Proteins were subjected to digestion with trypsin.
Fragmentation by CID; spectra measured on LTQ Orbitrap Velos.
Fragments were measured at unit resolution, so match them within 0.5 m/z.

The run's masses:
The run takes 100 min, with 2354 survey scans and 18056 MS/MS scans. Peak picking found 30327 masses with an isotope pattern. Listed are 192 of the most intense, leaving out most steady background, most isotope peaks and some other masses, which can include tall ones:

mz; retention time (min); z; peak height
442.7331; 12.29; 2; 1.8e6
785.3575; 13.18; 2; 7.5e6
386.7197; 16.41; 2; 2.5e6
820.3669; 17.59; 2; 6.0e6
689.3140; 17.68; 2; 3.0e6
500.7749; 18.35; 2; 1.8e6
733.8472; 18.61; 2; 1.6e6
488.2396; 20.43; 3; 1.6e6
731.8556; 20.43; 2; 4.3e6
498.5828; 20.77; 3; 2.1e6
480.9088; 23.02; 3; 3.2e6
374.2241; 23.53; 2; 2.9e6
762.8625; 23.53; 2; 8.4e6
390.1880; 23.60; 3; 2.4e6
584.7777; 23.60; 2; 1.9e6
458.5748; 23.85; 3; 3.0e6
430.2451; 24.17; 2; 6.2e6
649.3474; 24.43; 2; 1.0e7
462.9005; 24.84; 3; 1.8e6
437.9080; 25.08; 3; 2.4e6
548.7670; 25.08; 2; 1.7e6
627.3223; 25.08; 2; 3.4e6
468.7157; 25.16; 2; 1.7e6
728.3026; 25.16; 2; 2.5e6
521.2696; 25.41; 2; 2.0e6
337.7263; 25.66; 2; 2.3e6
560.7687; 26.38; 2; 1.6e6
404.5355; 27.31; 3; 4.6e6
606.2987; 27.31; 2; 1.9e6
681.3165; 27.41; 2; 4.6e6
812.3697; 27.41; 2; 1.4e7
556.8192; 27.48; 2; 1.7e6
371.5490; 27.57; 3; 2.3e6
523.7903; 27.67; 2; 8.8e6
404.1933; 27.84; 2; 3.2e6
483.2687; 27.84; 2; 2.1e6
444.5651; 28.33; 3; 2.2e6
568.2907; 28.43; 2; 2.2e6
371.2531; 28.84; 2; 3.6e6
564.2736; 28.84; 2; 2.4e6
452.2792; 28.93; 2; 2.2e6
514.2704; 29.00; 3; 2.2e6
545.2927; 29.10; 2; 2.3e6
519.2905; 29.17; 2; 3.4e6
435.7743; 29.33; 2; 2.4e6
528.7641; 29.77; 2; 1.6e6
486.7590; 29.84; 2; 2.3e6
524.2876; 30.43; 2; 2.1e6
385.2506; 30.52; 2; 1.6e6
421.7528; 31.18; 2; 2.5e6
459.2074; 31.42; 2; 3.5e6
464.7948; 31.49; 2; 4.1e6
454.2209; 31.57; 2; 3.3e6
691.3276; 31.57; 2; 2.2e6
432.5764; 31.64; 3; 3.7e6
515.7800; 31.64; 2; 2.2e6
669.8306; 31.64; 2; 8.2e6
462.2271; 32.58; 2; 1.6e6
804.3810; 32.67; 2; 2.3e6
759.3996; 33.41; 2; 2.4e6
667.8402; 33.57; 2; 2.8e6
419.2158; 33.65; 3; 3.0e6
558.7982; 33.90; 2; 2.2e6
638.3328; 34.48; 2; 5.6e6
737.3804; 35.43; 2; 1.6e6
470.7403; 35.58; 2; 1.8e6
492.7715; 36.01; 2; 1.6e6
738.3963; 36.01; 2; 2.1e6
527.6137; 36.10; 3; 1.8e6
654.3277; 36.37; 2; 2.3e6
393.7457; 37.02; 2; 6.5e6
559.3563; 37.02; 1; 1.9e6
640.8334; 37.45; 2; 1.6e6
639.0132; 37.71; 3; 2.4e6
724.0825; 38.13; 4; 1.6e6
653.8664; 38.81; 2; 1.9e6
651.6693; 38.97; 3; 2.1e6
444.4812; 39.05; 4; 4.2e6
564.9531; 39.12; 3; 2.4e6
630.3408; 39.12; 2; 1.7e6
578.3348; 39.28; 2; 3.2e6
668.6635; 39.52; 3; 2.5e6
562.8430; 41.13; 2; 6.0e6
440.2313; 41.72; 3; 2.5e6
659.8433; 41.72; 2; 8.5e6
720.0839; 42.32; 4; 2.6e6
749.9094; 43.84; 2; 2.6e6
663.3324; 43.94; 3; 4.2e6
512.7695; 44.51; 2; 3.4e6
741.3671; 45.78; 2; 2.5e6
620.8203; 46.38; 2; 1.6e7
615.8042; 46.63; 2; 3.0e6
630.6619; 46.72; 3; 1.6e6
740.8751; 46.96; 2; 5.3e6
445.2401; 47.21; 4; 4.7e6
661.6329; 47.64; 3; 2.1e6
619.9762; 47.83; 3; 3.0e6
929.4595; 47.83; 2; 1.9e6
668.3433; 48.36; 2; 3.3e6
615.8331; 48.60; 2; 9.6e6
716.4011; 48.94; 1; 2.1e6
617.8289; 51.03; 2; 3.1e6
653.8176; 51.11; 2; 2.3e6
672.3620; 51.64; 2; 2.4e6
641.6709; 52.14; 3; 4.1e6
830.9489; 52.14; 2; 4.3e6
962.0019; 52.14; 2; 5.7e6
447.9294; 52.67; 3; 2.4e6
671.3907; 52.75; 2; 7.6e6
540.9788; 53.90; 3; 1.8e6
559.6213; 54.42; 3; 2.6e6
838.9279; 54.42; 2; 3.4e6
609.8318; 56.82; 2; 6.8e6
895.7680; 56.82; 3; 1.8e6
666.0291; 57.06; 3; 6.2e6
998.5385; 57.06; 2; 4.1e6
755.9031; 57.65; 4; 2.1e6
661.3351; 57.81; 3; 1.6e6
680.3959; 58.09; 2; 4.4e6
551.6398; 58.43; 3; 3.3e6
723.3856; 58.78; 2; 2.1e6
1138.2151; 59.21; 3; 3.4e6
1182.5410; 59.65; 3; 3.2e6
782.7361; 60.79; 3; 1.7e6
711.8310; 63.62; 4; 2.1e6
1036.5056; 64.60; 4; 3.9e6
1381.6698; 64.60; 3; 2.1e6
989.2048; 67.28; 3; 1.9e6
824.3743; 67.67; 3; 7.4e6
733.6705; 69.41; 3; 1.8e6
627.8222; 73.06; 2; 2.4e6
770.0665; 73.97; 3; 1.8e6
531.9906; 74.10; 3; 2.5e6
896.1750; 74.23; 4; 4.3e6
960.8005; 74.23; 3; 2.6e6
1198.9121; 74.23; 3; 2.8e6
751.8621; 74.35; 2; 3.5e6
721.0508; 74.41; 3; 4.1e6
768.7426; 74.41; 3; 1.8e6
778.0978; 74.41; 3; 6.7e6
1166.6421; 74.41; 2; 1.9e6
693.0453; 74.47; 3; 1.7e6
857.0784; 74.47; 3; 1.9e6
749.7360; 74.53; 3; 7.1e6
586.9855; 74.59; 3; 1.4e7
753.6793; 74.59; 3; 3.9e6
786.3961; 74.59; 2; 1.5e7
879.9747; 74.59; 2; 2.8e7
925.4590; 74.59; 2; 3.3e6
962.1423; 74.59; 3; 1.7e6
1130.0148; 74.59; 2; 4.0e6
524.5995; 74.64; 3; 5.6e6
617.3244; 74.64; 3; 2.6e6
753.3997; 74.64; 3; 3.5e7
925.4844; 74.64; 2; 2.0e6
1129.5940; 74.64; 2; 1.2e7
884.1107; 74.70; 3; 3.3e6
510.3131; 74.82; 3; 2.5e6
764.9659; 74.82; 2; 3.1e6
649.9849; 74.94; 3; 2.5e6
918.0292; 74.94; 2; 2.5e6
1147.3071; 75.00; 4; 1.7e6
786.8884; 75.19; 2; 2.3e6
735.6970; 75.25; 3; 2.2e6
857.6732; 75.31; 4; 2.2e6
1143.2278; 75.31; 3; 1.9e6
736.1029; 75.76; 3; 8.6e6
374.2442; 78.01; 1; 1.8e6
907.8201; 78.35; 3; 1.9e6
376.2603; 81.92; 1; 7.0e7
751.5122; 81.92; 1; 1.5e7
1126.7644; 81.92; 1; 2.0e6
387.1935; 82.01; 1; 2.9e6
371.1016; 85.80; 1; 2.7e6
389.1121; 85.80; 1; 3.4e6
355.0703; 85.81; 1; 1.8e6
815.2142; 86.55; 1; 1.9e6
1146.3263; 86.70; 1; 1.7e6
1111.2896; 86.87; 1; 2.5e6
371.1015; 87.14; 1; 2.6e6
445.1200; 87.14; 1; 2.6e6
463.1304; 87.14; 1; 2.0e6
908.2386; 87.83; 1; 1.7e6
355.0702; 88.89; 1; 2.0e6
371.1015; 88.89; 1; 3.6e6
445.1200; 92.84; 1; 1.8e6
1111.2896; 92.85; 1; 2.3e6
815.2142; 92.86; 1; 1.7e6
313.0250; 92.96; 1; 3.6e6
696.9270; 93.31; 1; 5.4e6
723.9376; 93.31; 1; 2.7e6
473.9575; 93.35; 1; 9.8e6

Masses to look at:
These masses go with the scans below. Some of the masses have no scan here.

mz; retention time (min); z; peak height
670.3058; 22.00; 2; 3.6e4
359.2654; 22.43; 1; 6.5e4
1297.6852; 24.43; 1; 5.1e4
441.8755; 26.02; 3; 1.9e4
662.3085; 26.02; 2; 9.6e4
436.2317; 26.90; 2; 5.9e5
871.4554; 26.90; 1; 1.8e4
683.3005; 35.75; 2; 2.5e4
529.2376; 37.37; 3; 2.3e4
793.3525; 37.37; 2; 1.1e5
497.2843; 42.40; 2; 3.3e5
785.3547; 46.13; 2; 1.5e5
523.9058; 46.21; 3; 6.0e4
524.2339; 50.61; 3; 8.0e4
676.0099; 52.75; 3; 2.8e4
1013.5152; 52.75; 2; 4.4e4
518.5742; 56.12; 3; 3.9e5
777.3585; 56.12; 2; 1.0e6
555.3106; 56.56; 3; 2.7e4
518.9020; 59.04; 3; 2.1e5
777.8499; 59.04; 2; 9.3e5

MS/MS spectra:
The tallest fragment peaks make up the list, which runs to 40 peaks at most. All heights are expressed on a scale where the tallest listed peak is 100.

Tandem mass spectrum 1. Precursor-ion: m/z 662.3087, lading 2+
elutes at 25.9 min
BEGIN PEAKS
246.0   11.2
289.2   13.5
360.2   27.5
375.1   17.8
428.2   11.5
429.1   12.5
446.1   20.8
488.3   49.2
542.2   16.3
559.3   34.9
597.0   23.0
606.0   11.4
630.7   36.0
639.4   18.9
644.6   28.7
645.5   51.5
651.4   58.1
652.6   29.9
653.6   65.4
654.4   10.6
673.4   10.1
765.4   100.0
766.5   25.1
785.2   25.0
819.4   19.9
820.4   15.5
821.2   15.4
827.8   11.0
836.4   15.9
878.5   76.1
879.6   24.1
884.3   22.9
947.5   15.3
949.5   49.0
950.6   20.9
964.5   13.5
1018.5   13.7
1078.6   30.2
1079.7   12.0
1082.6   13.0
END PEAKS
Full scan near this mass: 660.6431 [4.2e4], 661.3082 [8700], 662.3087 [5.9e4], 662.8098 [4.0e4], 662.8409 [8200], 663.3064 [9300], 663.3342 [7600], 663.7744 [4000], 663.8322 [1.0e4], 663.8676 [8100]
Candidate: MNEALNYQANR
P(correct): 0.99
Fragment assignments: [(246.0, "b2"), (289.2, "y2"), (360.2, "y3"), (375.1, "b3"), (428.2, "b4-H2O"), (429.1, "b4-NH3"), (446.1, "b4"), (488.3, "y4"), (542.2, "b5-NH3"), (559.3, "b5"), (597.0, "y10^2+"), (651.4, "y5"), (652.6, "y5 iso1"), (653.6, "precursor-H2O^2+"), (673.4, "b6"), (765.4, "y6"), (766.5, "y6 iso1"), (819.4, "b7-NH3"), (836.4, "b7"), (878.5, "y7"), (879.6, "y7 iso1"), (947.5, "b8-NH3"), (949.5, "y8"), (950.6, "y8 iso1"), (964.5, "b8"), (1018.5, "b9-NH3"), (1078.6, "y9"), (1079.7, "y9 iso1")]

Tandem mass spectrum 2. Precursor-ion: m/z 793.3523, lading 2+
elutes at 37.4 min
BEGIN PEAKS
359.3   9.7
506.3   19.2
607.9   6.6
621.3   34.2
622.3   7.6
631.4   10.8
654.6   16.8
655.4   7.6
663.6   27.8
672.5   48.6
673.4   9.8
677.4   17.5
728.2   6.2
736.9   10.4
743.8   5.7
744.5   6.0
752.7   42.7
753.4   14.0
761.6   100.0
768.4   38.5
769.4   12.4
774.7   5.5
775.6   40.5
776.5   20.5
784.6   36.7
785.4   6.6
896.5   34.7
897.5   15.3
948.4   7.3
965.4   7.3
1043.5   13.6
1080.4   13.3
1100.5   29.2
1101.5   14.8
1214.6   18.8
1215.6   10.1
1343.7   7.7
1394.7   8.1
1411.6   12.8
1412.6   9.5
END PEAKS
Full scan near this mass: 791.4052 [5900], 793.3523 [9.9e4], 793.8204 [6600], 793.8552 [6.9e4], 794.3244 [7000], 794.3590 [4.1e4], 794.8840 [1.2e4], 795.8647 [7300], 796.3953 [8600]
Candidate: LEENGM(ox)QFDM(ox)LAR
P(correct): 0.99
Fragment assignments: [(359.3, "y3"), (506.3, "y4"), (607.9, "y10^2+"), (621.3, "y5"), (622.3, "y5 iso1"), (672.5, "y11^2+"), (736.9, "y12^2+"), (768.4, "y6"), (769.4, "y6 iso1"), (784.6, "precursor-H2O^2+"), (896.5, "y7"), (897.5, "y7 iso1"), (948.4, "b8-NH3"), (965.4, "b8"), (1043.5, "y8"), (1080.4, "b9"), (1100.5, "y9"), (1101.5, "y9 iso1"), (1214.6, "y10"), (1215.6, "y10 iso1"), (1343.7, "y11"), (1411.6, "b12"), (1412.6, "b12 iso1")]

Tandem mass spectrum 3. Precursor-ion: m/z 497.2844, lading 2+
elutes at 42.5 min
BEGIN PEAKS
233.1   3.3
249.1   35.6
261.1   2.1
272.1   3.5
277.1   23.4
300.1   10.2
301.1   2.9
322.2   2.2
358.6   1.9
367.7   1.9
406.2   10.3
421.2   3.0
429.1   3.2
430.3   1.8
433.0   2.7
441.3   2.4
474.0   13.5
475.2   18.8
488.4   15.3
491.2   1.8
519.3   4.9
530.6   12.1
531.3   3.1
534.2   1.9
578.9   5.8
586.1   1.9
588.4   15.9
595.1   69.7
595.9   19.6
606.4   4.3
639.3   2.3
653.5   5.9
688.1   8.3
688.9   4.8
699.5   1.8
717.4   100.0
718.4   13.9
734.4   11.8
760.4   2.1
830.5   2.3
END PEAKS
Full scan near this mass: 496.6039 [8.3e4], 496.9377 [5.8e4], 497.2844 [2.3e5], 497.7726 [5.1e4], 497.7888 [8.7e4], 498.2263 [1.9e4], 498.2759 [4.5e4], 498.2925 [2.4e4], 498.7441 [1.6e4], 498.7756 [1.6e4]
Candidate: YIELGALSK
P(correct): 0.99
Fragment assignments: [(249.1, "a2"), (277.1, "b2"), (406.2, "b3"), (475.2, "y5"), (488.4, "precursor-H2O^2+"), (519.3, "b4"), (588.4, "y6"), (717.4, "y7"), (718.4, "y7 iso1"), (760.4, "b7"), (830.5, "y8")]

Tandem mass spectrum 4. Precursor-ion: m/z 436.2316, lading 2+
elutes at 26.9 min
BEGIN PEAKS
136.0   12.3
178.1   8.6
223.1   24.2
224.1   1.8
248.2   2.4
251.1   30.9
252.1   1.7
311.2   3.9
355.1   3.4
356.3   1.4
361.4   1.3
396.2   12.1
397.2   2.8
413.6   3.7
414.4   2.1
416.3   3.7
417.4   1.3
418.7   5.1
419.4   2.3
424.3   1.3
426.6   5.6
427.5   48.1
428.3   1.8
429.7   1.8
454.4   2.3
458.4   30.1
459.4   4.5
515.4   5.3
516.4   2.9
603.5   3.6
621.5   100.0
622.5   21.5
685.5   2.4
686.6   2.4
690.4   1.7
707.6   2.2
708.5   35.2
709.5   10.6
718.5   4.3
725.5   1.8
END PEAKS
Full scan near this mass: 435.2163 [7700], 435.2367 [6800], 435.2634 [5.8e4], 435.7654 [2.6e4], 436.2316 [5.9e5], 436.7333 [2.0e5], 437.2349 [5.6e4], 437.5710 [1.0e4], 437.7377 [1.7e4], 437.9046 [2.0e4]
Candidate: YSYPLTK
P(correct): 0.99
Fragment assignments: [(223.1, "a2"), (248.2, "y2"), (251.1, "b2"), (311.2, "y5^2+"), (361.4, "y3"), (396.2, "b3-H2O"), (397.2, "b3-H2O iso1"), (427.5, "precursor-H2O^2+"), (458.4, "y4"), (459.4, "y4 iso1"), (603.5, "y5-H2O"), (621.5, "y5"), (622.5, "y5 iso1"), (707.6, "b6-H2O"), (708.5, "y6"), (709.5, "y6 iso1"), (725.5, "b6")]

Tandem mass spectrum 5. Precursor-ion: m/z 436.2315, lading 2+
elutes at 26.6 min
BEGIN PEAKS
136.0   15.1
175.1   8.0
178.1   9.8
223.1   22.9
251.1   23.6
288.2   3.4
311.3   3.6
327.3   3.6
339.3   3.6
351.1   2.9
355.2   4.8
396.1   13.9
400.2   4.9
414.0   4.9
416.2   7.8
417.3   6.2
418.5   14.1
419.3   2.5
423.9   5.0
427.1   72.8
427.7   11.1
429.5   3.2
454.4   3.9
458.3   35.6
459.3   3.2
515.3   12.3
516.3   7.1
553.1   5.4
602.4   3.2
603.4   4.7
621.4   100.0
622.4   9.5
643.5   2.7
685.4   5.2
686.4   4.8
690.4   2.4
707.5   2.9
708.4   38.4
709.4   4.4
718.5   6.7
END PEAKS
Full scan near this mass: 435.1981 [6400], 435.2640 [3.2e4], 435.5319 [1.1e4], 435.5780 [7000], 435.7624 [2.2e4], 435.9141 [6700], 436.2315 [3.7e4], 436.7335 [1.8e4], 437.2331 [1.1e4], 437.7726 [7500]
The same precursor as scan 4 and at about the same time. The peaks in common include that scan's b2, y4, y5, y5^2+ and y6.
Candidate: YSYPLTK
P(correct): 0.90
Fragment assignments: [(223.1, "a2"), (251.1, "b2"), (311.3, "y5^2+"), (396.1, "b3-H2O"), (427.1, "precursor-H2O^2+"), (458.3, "y4"), (459.3, "y4 iso1"), (603.4, "y5-H2O"), (621.4, "y5"), (622.4, "y5 iso1"), (690.4, "y6-H2O"), (707.5, "b6-H2O"), (708.4, "y6"), (709.4, "y6 iso1")]

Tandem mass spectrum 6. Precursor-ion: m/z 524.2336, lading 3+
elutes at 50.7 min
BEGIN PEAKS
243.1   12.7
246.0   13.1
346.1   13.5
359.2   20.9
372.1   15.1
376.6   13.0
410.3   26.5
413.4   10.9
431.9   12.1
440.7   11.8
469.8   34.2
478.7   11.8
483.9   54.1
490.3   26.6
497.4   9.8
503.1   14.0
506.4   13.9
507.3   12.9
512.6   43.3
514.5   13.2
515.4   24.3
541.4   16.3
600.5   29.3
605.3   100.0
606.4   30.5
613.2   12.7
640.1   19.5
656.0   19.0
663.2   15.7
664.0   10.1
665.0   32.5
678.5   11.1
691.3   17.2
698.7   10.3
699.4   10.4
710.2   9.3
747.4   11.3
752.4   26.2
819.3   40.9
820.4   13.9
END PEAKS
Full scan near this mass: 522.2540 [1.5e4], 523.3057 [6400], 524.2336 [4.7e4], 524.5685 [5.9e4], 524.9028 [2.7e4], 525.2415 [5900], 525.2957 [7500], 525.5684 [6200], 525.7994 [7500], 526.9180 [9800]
Compared with scan 2, this peptide measures about 15.01 Da lighter. Shared peaks include that scan's y3. Shifted by that mass, divided by the ion's charge: that scan's y10^2+ to 600.5, y11^2+ to 665.0.
Candidate: LEEN(deam)GM(ox)QFDMLAR
P(correct): 0.95
Fragment assignments: [(243.1, "b2"), (346.1, "b6^2+"), (359.2, "y3"), (372.1, "b3"), (376.6, "y6^2+"), (410.3, "b7^2+"), (440.7, "y7^2+"), (483.9, "b8^2+"), (490.3, "y4"), (514.5, "y8^2+"), (541.4, "b9^2+"), (600.5, "y10^2+"), (605.3, "y5"), (606.4, "y5 iso1"), (663.2, "b11^2+"), (665.0, "y11^2+"), (691.3, "b6"), (752.4, "y6"), (819.3, "b7"), (820.4, "b7 iso1")]

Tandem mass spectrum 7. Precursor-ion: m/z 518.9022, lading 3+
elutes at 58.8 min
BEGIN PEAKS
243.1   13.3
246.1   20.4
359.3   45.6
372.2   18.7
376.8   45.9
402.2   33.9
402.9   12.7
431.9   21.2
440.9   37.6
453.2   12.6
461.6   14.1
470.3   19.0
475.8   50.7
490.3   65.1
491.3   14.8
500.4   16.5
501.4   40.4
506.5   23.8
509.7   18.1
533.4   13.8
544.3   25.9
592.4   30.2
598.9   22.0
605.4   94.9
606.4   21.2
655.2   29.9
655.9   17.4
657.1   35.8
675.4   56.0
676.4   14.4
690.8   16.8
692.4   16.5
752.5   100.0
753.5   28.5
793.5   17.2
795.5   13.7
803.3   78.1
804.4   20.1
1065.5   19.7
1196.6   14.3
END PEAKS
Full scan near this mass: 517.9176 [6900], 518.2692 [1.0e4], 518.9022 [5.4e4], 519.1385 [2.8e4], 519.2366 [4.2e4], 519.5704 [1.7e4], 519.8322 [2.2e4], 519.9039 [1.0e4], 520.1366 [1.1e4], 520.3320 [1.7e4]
Compared with scan 6, this peptide measures about 15.99 Da lighter. Shared peaks include scan 6's b2, b3, y3, y4, y5, y6, y6^2+ and y7^2+. Moved by the same mass, divided by the ion's charge: scan 6's b6 to 675.4, b7 to 803.3, b7^2+ to 402.2, b8^2+ to 475.8, b9^2+ to 533.4.
Candidate: LEEN(deam)GMQFDMLAR
P(correct): 0.98
Fragment assignments: [(243.1, "b2"), (246.1, "y2"), (359.3, "y3"), (372.2, "b3"), (376.8, "y6^2+"), (402.2, "b7^2+"), (431.9, "y7-H2O^2+"), (440.9, "y7^2+"), (470.3, "b4-NH3"), (475.8, "b8^2+"), (490.3, "y4"), (491.3, "y4 iso1"), (506.5, "y8^2+"), (533.4, "b9^2+"), (544.3, "b5"), (592.4, "y10^2+"), (598.9, "b10^2+"), (605.4, "y5"), (606.4, "y5 iso1"), (655.2, "b11^2+"), (657.1, "y11^2+"), (675.4, "b6"), (676.4, "b6 iso1"), (690.8, "b12^2+"), (752.5, "y6"), (753.5, "y6 iso1"), (803.3, "b7"), (804.4, "b7 iso1"), (1065.5, "b9"), (1196.6, "b10")]

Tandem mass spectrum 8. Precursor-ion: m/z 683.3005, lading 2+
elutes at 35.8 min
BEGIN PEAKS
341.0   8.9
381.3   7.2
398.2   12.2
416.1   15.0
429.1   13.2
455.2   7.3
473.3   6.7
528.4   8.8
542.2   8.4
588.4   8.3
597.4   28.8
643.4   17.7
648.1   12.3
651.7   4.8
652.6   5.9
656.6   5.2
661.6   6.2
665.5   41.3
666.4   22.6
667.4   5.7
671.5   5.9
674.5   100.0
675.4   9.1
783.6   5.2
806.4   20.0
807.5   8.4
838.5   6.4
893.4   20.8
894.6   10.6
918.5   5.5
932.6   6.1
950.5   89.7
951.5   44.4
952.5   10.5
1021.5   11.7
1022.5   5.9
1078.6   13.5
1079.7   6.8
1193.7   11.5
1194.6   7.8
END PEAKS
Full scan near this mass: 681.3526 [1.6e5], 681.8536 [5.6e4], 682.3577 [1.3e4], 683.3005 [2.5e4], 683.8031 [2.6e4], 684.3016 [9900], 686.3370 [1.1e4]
Candidate: ATDGAGSYDFYAK
P(correct): 0.99
Fragment assignments: [(381.3, "y3"), (398.2, "b5-H2O"), (416.1, "b5"), (455.2, "b6-H2O"), (473.3, "b6"), (528.4, "y4"), (542.2, "b7-H2O"), (588.4, "y11-H2O^2+"), (597.4, "y11^2+"), (643.4, "y5"), (648.1, "y12^2+"), (674.5, "precursor-H2O^2+"), (806.4, "y6"), (807.5, "y6 iso1"), (838.5, "b9"), (893.4, "y7"), (894.6, "y7 iso1"), (932.6, "y8-H2O"), (950.5, "y8"), (951.5, "y8 iso1"), (1021.5, "y9"), (1022.5, "y9 iso1"), (1078.6, "y10"), (1079.7, "y10 iso1"), (1193.7, "y11"), (1194.6, "y11 iso1")]

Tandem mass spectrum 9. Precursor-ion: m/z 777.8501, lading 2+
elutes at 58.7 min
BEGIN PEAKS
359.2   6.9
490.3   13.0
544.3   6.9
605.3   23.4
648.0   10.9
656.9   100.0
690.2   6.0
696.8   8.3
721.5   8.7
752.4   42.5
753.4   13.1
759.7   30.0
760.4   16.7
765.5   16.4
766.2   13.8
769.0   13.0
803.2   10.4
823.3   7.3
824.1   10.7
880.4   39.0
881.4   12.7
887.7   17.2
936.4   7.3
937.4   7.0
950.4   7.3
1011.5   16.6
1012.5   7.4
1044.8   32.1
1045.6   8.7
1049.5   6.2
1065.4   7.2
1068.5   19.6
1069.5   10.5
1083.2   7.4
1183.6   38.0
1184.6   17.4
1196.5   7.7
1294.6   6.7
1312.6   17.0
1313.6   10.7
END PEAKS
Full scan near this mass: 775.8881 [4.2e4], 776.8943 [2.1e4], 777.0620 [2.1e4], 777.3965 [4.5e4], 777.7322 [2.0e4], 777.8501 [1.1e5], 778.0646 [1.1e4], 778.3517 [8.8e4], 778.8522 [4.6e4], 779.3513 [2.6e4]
Same neutral mass as scan 7, in a different charge state and at about the same time. Shared peaks include that scan's b7, b9, b10, y3, y4, y5, y6 and y11^2+.
Candidate: LEEN(deam)GMQFDMLAR
P(correct): 0.98
Fragment assignments: [(359.2, "y3"), (490.3, "y4"), (544.3, "b5"), (605.3, "y5"), (648.0, "y11-H2O^2+"), (656.9, "y11^2+"), (721.5, "y12^2+"), (752.4, "y6"), (753.4, "y6 iso1"), (769.0, "precursor-H2O^2+"), (803.2, "b7"), (880.4, "y7"), (881.4, "y7 iso1"), (950.4, "b8"), (1011.5, "y8"), (1012.5, "y8 iso1"), (1065.4, "b9"), (1068.5, "y9"), (1069.5, "y9 iso1"), (1183.6, "y10"), (1184.6, "y10 iso1"), (1196.5, "b10"), (1294.6, "y11-H2O"), (1312.6, "y11"), (1313.6, "y11 iso1")]

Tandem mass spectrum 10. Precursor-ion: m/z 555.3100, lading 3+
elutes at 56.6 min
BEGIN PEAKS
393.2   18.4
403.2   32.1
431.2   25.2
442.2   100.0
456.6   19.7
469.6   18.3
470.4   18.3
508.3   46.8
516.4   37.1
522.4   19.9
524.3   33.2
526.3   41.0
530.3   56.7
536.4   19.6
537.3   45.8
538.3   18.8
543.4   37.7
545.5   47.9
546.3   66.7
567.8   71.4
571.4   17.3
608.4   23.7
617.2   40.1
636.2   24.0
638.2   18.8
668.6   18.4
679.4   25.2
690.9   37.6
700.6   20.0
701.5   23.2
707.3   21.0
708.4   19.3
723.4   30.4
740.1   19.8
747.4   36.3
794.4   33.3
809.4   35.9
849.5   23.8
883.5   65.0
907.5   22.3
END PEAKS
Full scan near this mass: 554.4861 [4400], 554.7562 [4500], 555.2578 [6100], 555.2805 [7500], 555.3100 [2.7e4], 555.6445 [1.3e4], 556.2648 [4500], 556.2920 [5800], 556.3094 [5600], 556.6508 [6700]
Candidate: VALFVSPVQSQGLYR
P(correct): 0.99
Fragment assignments: [(431.2, "b4"), (508.3, "y4"), (524.3, "y9^2+"), (530.3, "b5"), (567.8, "y10^2+"), (617.2, "y11^2+ or b6"), (636.2, "y5"), (690.9, "y12^2+"), (723.4, "y6"), (747.4, "y13^2+")]

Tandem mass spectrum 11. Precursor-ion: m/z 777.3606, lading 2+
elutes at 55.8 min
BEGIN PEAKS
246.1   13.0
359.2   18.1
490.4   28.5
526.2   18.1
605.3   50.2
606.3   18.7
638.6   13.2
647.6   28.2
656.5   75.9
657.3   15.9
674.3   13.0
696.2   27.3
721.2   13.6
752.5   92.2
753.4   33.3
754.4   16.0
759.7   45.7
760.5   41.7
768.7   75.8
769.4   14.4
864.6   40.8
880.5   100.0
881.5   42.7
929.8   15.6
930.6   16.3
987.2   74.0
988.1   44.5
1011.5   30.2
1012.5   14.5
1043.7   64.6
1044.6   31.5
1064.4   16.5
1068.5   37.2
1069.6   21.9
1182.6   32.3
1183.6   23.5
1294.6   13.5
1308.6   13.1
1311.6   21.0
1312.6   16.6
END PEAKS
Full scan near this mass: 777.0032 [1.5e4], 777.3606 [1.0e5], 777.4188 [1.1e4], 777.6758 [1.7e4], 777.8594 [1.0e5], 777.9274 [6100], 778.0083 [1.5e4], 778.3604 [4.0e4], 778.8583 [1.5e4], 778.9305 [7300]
Relative to scan 7, the neutral mass is about 0.98 Da lighter. Recurring here: that scan's y2, y3, y4, y5 and y6.
Candidate: LEENGMQFDMLAR
P(correct): 0.99
Fragment assignments: [(246.1, "y2"), (359.2, "y3"), (490.4, "y4"), (526.2, "b5-NH3"), (605.3, "y5"), (606.3, "y5 iso1"), (656.5, "y11^2+"), (674.3, "b6"), (752.5, "y6"), (753.4, "y6 iso1"), (768.7, "precursor-H2O^2+"), (880.5, "y7"), (881.5, "y7 iso1"), (1011.5, "y8"), (1012.5, "y8 iso1"), (1064.4, "b9"), (1068.5, "y9"), (1069.6, "y9 iso1"), (1182.6, "y10"), (1183.6, "y10 iso1"), (1294.6, "y11-NH3"), (1308.6, "b11"), (1311.6, "y11"), (1312.6, "y11 iso1")]

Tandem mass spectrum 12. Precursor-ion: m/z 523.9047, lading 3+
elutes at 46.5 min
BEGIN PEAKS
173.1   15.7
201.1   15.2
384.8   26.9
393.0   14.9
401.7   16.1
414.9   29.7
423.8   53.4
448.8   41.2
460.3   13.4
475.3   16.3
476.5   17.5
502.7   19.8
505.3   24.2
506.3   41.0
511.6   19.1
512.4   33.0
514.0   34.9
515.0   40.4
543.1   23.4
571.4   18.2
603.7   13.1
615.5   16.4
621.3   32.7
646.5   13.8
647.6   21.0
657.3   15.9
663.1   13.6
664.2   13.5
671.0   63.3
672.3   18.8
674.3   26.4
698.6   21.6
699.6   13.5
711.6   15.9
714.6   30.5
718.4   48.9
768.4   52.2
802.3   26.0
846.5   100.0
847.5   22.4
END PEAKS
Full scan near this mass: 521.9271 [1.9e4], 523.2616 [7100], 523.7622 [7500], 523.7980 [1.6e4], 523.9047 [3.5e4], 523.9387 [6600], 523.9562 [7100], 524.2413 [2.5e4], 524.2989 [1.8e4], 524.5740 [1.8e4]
Against scan 2, the neutral mass is about 16.00 Da lighter. Recurring here: that scan's y4, y5 and y6.
Candidate: LEENGMQFDM(ox)LAR
P(correct): 0.99
Fragment assignments: [(384.8, "y6^2+"), (401.7, "b7^2+"), (448.8, "y7^2+"), (475.3, "b8^2+"), (505.3, "y8-H2O^2+"), (506.3, "y4"), (514.0, "y8^2+"), (543.1, "y9^2+"), (621.3, "y5"), (657.3, "b6-NH3"), (663.1, "b11^2+"), (674.3, "b6"), (698.6, "b12^2+"), (768.4, "y6"), (802.3, "b7")]

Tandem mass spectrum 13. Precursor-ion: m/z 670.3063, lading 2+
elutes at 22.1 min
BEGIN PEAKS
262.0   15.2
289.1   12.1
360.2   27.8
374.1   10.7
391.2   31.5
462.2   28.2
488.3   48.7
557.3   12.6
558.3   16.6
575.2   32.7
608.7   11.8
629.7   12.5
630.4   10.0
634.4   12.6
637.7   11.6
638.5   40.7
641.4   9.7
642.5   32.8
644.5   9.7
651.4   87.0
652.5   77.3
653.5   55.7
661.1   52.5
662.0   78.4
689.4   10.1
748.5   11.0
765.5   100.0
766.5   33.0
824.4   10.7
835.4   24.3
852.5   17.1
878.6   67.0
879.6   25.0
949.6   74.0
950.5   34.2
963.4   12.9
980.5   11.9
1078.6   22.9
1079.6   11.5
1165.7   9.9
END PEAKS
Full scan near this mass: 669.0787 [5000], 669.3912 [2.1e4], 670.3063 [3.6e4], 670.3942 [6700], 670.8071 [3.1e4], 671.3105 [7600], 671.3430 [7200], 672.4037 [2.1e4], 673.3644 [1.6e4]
Against scan 1, the neutral mass is about 16.00 Da heavier. Shared peaks include that scan's y2, y3, y4, y5, y6, y7, y8 and y9. Moved by the same mass: that scan's b2 to 262.0, b3 to 391.2, b4 to 462.2, b5 to 575.2, b6 to 689.4.
Candidate: M(ox)NEALNYQANR
P(correct): 0.99
Fragment assignments: [(262.0, "b2"), (289.1, "y2"), (360.2, "y3"), (374.1, "b3-NH3"), (391.2, "b3"), (462.2, "b4"), (488.3, "y4"), (557.3, "b5-H2O"), (558.3, "b5-NH3"), (575.2, "b5"), (634.4, "y5-NH3"), (651.4, "y5"), (661.1, "precursor-H2O^2+"), (689.4, "b6"), (765.5, "y6"), (766.5, "y6 iso1"), (824.4, "a7"), (835.4, "b7-NH3"), (852.5, "b7"), (878.6, "y7"), (879.6, "y7 iso1"), (949.6, "y8"), (950.5, "y8 iso1"), (963.4, "b8-NH3"), (980.5, "b8"), (1078.6, "y9"), (1079.6, "y9 iso1")]

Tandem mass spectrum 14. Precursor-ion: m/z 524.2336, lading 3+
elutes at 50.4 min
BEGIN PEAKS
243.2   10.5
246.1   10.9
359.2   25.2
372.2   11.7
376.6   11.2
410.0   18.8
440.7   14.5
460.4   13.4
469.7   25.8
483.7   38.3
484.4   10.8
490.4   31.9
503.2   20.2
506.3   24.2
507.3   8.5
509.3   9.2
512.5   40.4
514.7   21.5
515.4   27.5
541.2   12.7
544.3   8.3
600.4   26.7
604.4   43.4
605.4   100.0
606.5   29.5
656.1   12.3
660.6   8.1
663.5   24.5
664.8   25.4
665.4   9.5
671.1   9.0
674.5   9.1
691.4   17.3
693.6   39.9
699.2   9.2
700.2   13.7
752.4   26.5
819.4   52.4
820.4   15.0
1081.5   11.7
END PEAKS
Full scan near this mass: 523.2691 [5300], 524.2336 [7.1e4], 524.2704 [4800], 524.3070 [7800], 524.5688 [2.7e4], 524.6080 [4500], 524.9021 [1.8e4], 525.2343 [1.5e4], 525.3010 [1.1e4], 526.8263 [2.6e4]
Same precursor as scan 6 and at about the same time. Shared peaks include scan 6's y4, y5, y6, y6^2+, y7^2+, y8^2+, y10^2+ and y11^2+.
Candidate: LEEN(deam)GM(ox)QFDMLAR
P(correct): 0.95
Fragment assignments: [(243.2, "b2"), (246.1, "y2 or y4^2+"), (359.2, "y3"), (372.2, "b3"), (376.6, "y6^2+"), (440.7, "y7^2+"), (483.7, "b8^2+"), (490.4, "y4"), (514.7, "y8^2+"), (541.2, "b9^2+"), (544.3, "b5"), (600.4, "y10^2+"), (605.4, "y5"), (606.5, "y5 iso1"), (663.5, "b11^2+"), (664.8, "y11^2+"), (691.4, "b6"), (699.2, "b12^2+"), (752.4, "y6"), (819.4, "b7"), (820.4, "b7 iso1"), (1081.5, "b9")]

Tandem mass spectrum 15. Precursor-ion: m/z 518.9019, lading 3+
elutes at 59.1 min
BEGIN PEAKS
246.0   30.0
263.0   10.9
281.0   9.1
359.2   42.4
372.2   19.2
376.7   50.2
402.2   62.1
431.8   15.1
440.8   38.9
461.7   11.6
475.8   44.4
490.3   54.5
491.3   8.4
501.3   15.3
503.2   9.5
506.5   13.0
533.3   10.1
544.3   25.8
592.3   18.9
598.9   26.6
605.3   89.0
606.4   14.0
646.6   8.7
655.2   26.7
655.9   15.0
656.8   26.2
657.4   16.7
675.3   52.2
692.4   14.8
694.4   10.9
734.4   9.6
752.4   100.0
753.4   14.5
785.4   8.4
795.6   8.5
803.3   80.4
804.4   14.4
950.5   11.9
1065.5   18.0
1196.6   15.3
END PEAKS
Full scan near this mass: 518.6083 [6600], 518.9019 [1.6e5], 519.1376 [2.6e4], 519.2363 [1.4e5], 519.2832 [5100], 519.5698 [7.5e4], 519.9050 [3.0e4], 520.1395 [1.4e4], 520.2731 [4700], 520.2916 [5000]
Same precursor as scan 7 and at about the same time. Recurring here: scan 7's y4, y5, y6, y6^2+, y7^2+, y8^2+, y10^2+ and y11^2+.
Candidate: LEEN(deam)GMQFDMLAR
P(correct): 0.95
Fragment assignments: [(246.0, "y2 or y4^2+"), (359.2, "y3"), (372.2, "b3"), (376.7, "y6^2+"), (402.2, "b7^2+"), (431.8, "y7-H2O^2+"), (440.8, "y7^2+"), (475.8, "b8^2+"), (490.3, "y4"), (491.3, "y4 iso1"), (506.5, "y8^2+"), (533.3, "b9^2+"), (544.3, "b5"), (592.3, "y10^2+"), (598.9, "b10^2+"), (605.3, "y5"), (606.4, "y5 iso1"), (646.6, "b11-H2O^2+"), (655.2, "b11^2+"), (656.8, "y11^2+"), (675.3, "b6"), (752.4, "y6"), (753.4, "y6 iso1"), (803.3, "b7"), (804.4, "b7 iso1"), (950.5, "b8"), (1065.5, "b9"), (1196.6, "b10")]

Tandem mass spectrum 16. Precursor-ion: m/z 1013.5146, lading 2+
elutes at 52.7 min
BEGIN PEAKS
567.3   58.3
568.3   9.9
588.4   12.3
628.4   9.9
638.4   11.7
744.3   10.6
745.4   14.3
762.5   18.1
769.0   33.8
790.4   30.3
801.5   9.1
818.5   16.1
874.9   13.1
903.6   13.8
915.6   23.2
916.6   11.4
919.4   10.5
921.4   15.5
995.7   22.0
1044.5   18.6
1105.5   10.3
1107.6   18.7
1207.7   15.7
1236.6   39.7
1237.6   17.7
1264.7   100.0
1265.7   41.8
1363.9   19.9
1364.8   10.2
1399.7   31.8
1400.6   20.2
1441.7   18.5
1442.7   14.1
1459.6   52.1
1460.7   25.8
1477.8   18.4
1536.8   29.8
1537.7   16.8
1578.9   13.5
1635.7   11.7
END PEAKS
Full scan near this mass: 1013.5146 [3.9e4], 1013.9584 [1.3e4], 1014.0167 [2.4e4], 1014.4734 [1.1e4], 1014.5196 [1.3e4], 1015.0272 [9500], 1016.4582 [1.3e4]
Candidate: YGVGATNVGYEGGYAPPLIK
P(correct): 0.99
Fragment assignments: [(567.3, "y5"), (568.3, "y5 iso1"), (638.4, "y6"), (744.3, "b8-H2O"), (745.4, "b8-NH3"), (762.5, "b8"), (790.4, "y15^2+"), (801.5, "y7"), (903.6, "y18^2+"), (915.6, "y9"), (916.6, "y9 iso1"), (1044.5, "y10"), (1207.7, "y11"), (1264.7, "y12"), (1265.7, "y12 iso1"), (1363.9, "y13"), (1364.8, "y13 iso1"), (1441.7, "b15-H2O"), (1442.7, "b15-H2O iso1"), (1459.6, "b15"), (1477.8, "y14"), (1578.9, "y15"), (1635.7, "b17-H2O")]

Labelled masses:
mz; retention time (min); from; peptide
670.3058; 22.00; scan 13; M(ox)NEALNYQANR
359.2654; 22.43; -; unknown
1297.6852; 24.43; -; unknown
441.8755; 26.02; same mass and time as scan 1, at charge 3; MNEALNYQANR
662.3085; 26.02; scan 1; MNEALNYQANR
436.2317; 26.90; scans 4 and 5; YSYPLTK
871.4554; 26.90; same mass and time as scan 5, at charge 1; YSYPLTK
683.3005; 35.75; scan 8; ATDGAGSYDFYAK
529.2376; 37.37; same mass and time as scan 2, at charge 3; LEENGM(ox)QFDM(ox)LAR
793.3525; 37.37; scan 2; LEENGM(ox)QFDM(ox)LAR
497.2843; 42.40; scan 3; YIELGALSK
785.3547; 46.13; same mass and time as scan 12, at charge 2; LEENGMQFDM(ox)LAR
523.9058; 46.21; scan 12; LEENGMQFDM(ox)LAR
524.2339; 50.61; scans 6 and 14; LEEN(deam)GM(ox)QFDMLAR
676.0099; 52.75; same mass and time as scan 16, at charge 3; YGVGATNVGYEGGYAPPLIK
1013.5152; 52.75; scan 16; YGVGATNVGYEGGYAPPLIK
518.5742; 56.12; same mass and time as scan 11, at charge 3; LEENGMQFDMLAR
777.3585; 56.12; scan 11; LEENGMQFDMLAR
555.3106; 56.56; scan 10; VALFVSPVQSQGLYR
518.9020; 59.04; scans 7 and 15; LEEN(deam)GMQFDMLAR
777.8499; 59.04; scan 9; LEEN(deam)GMQFDMLAR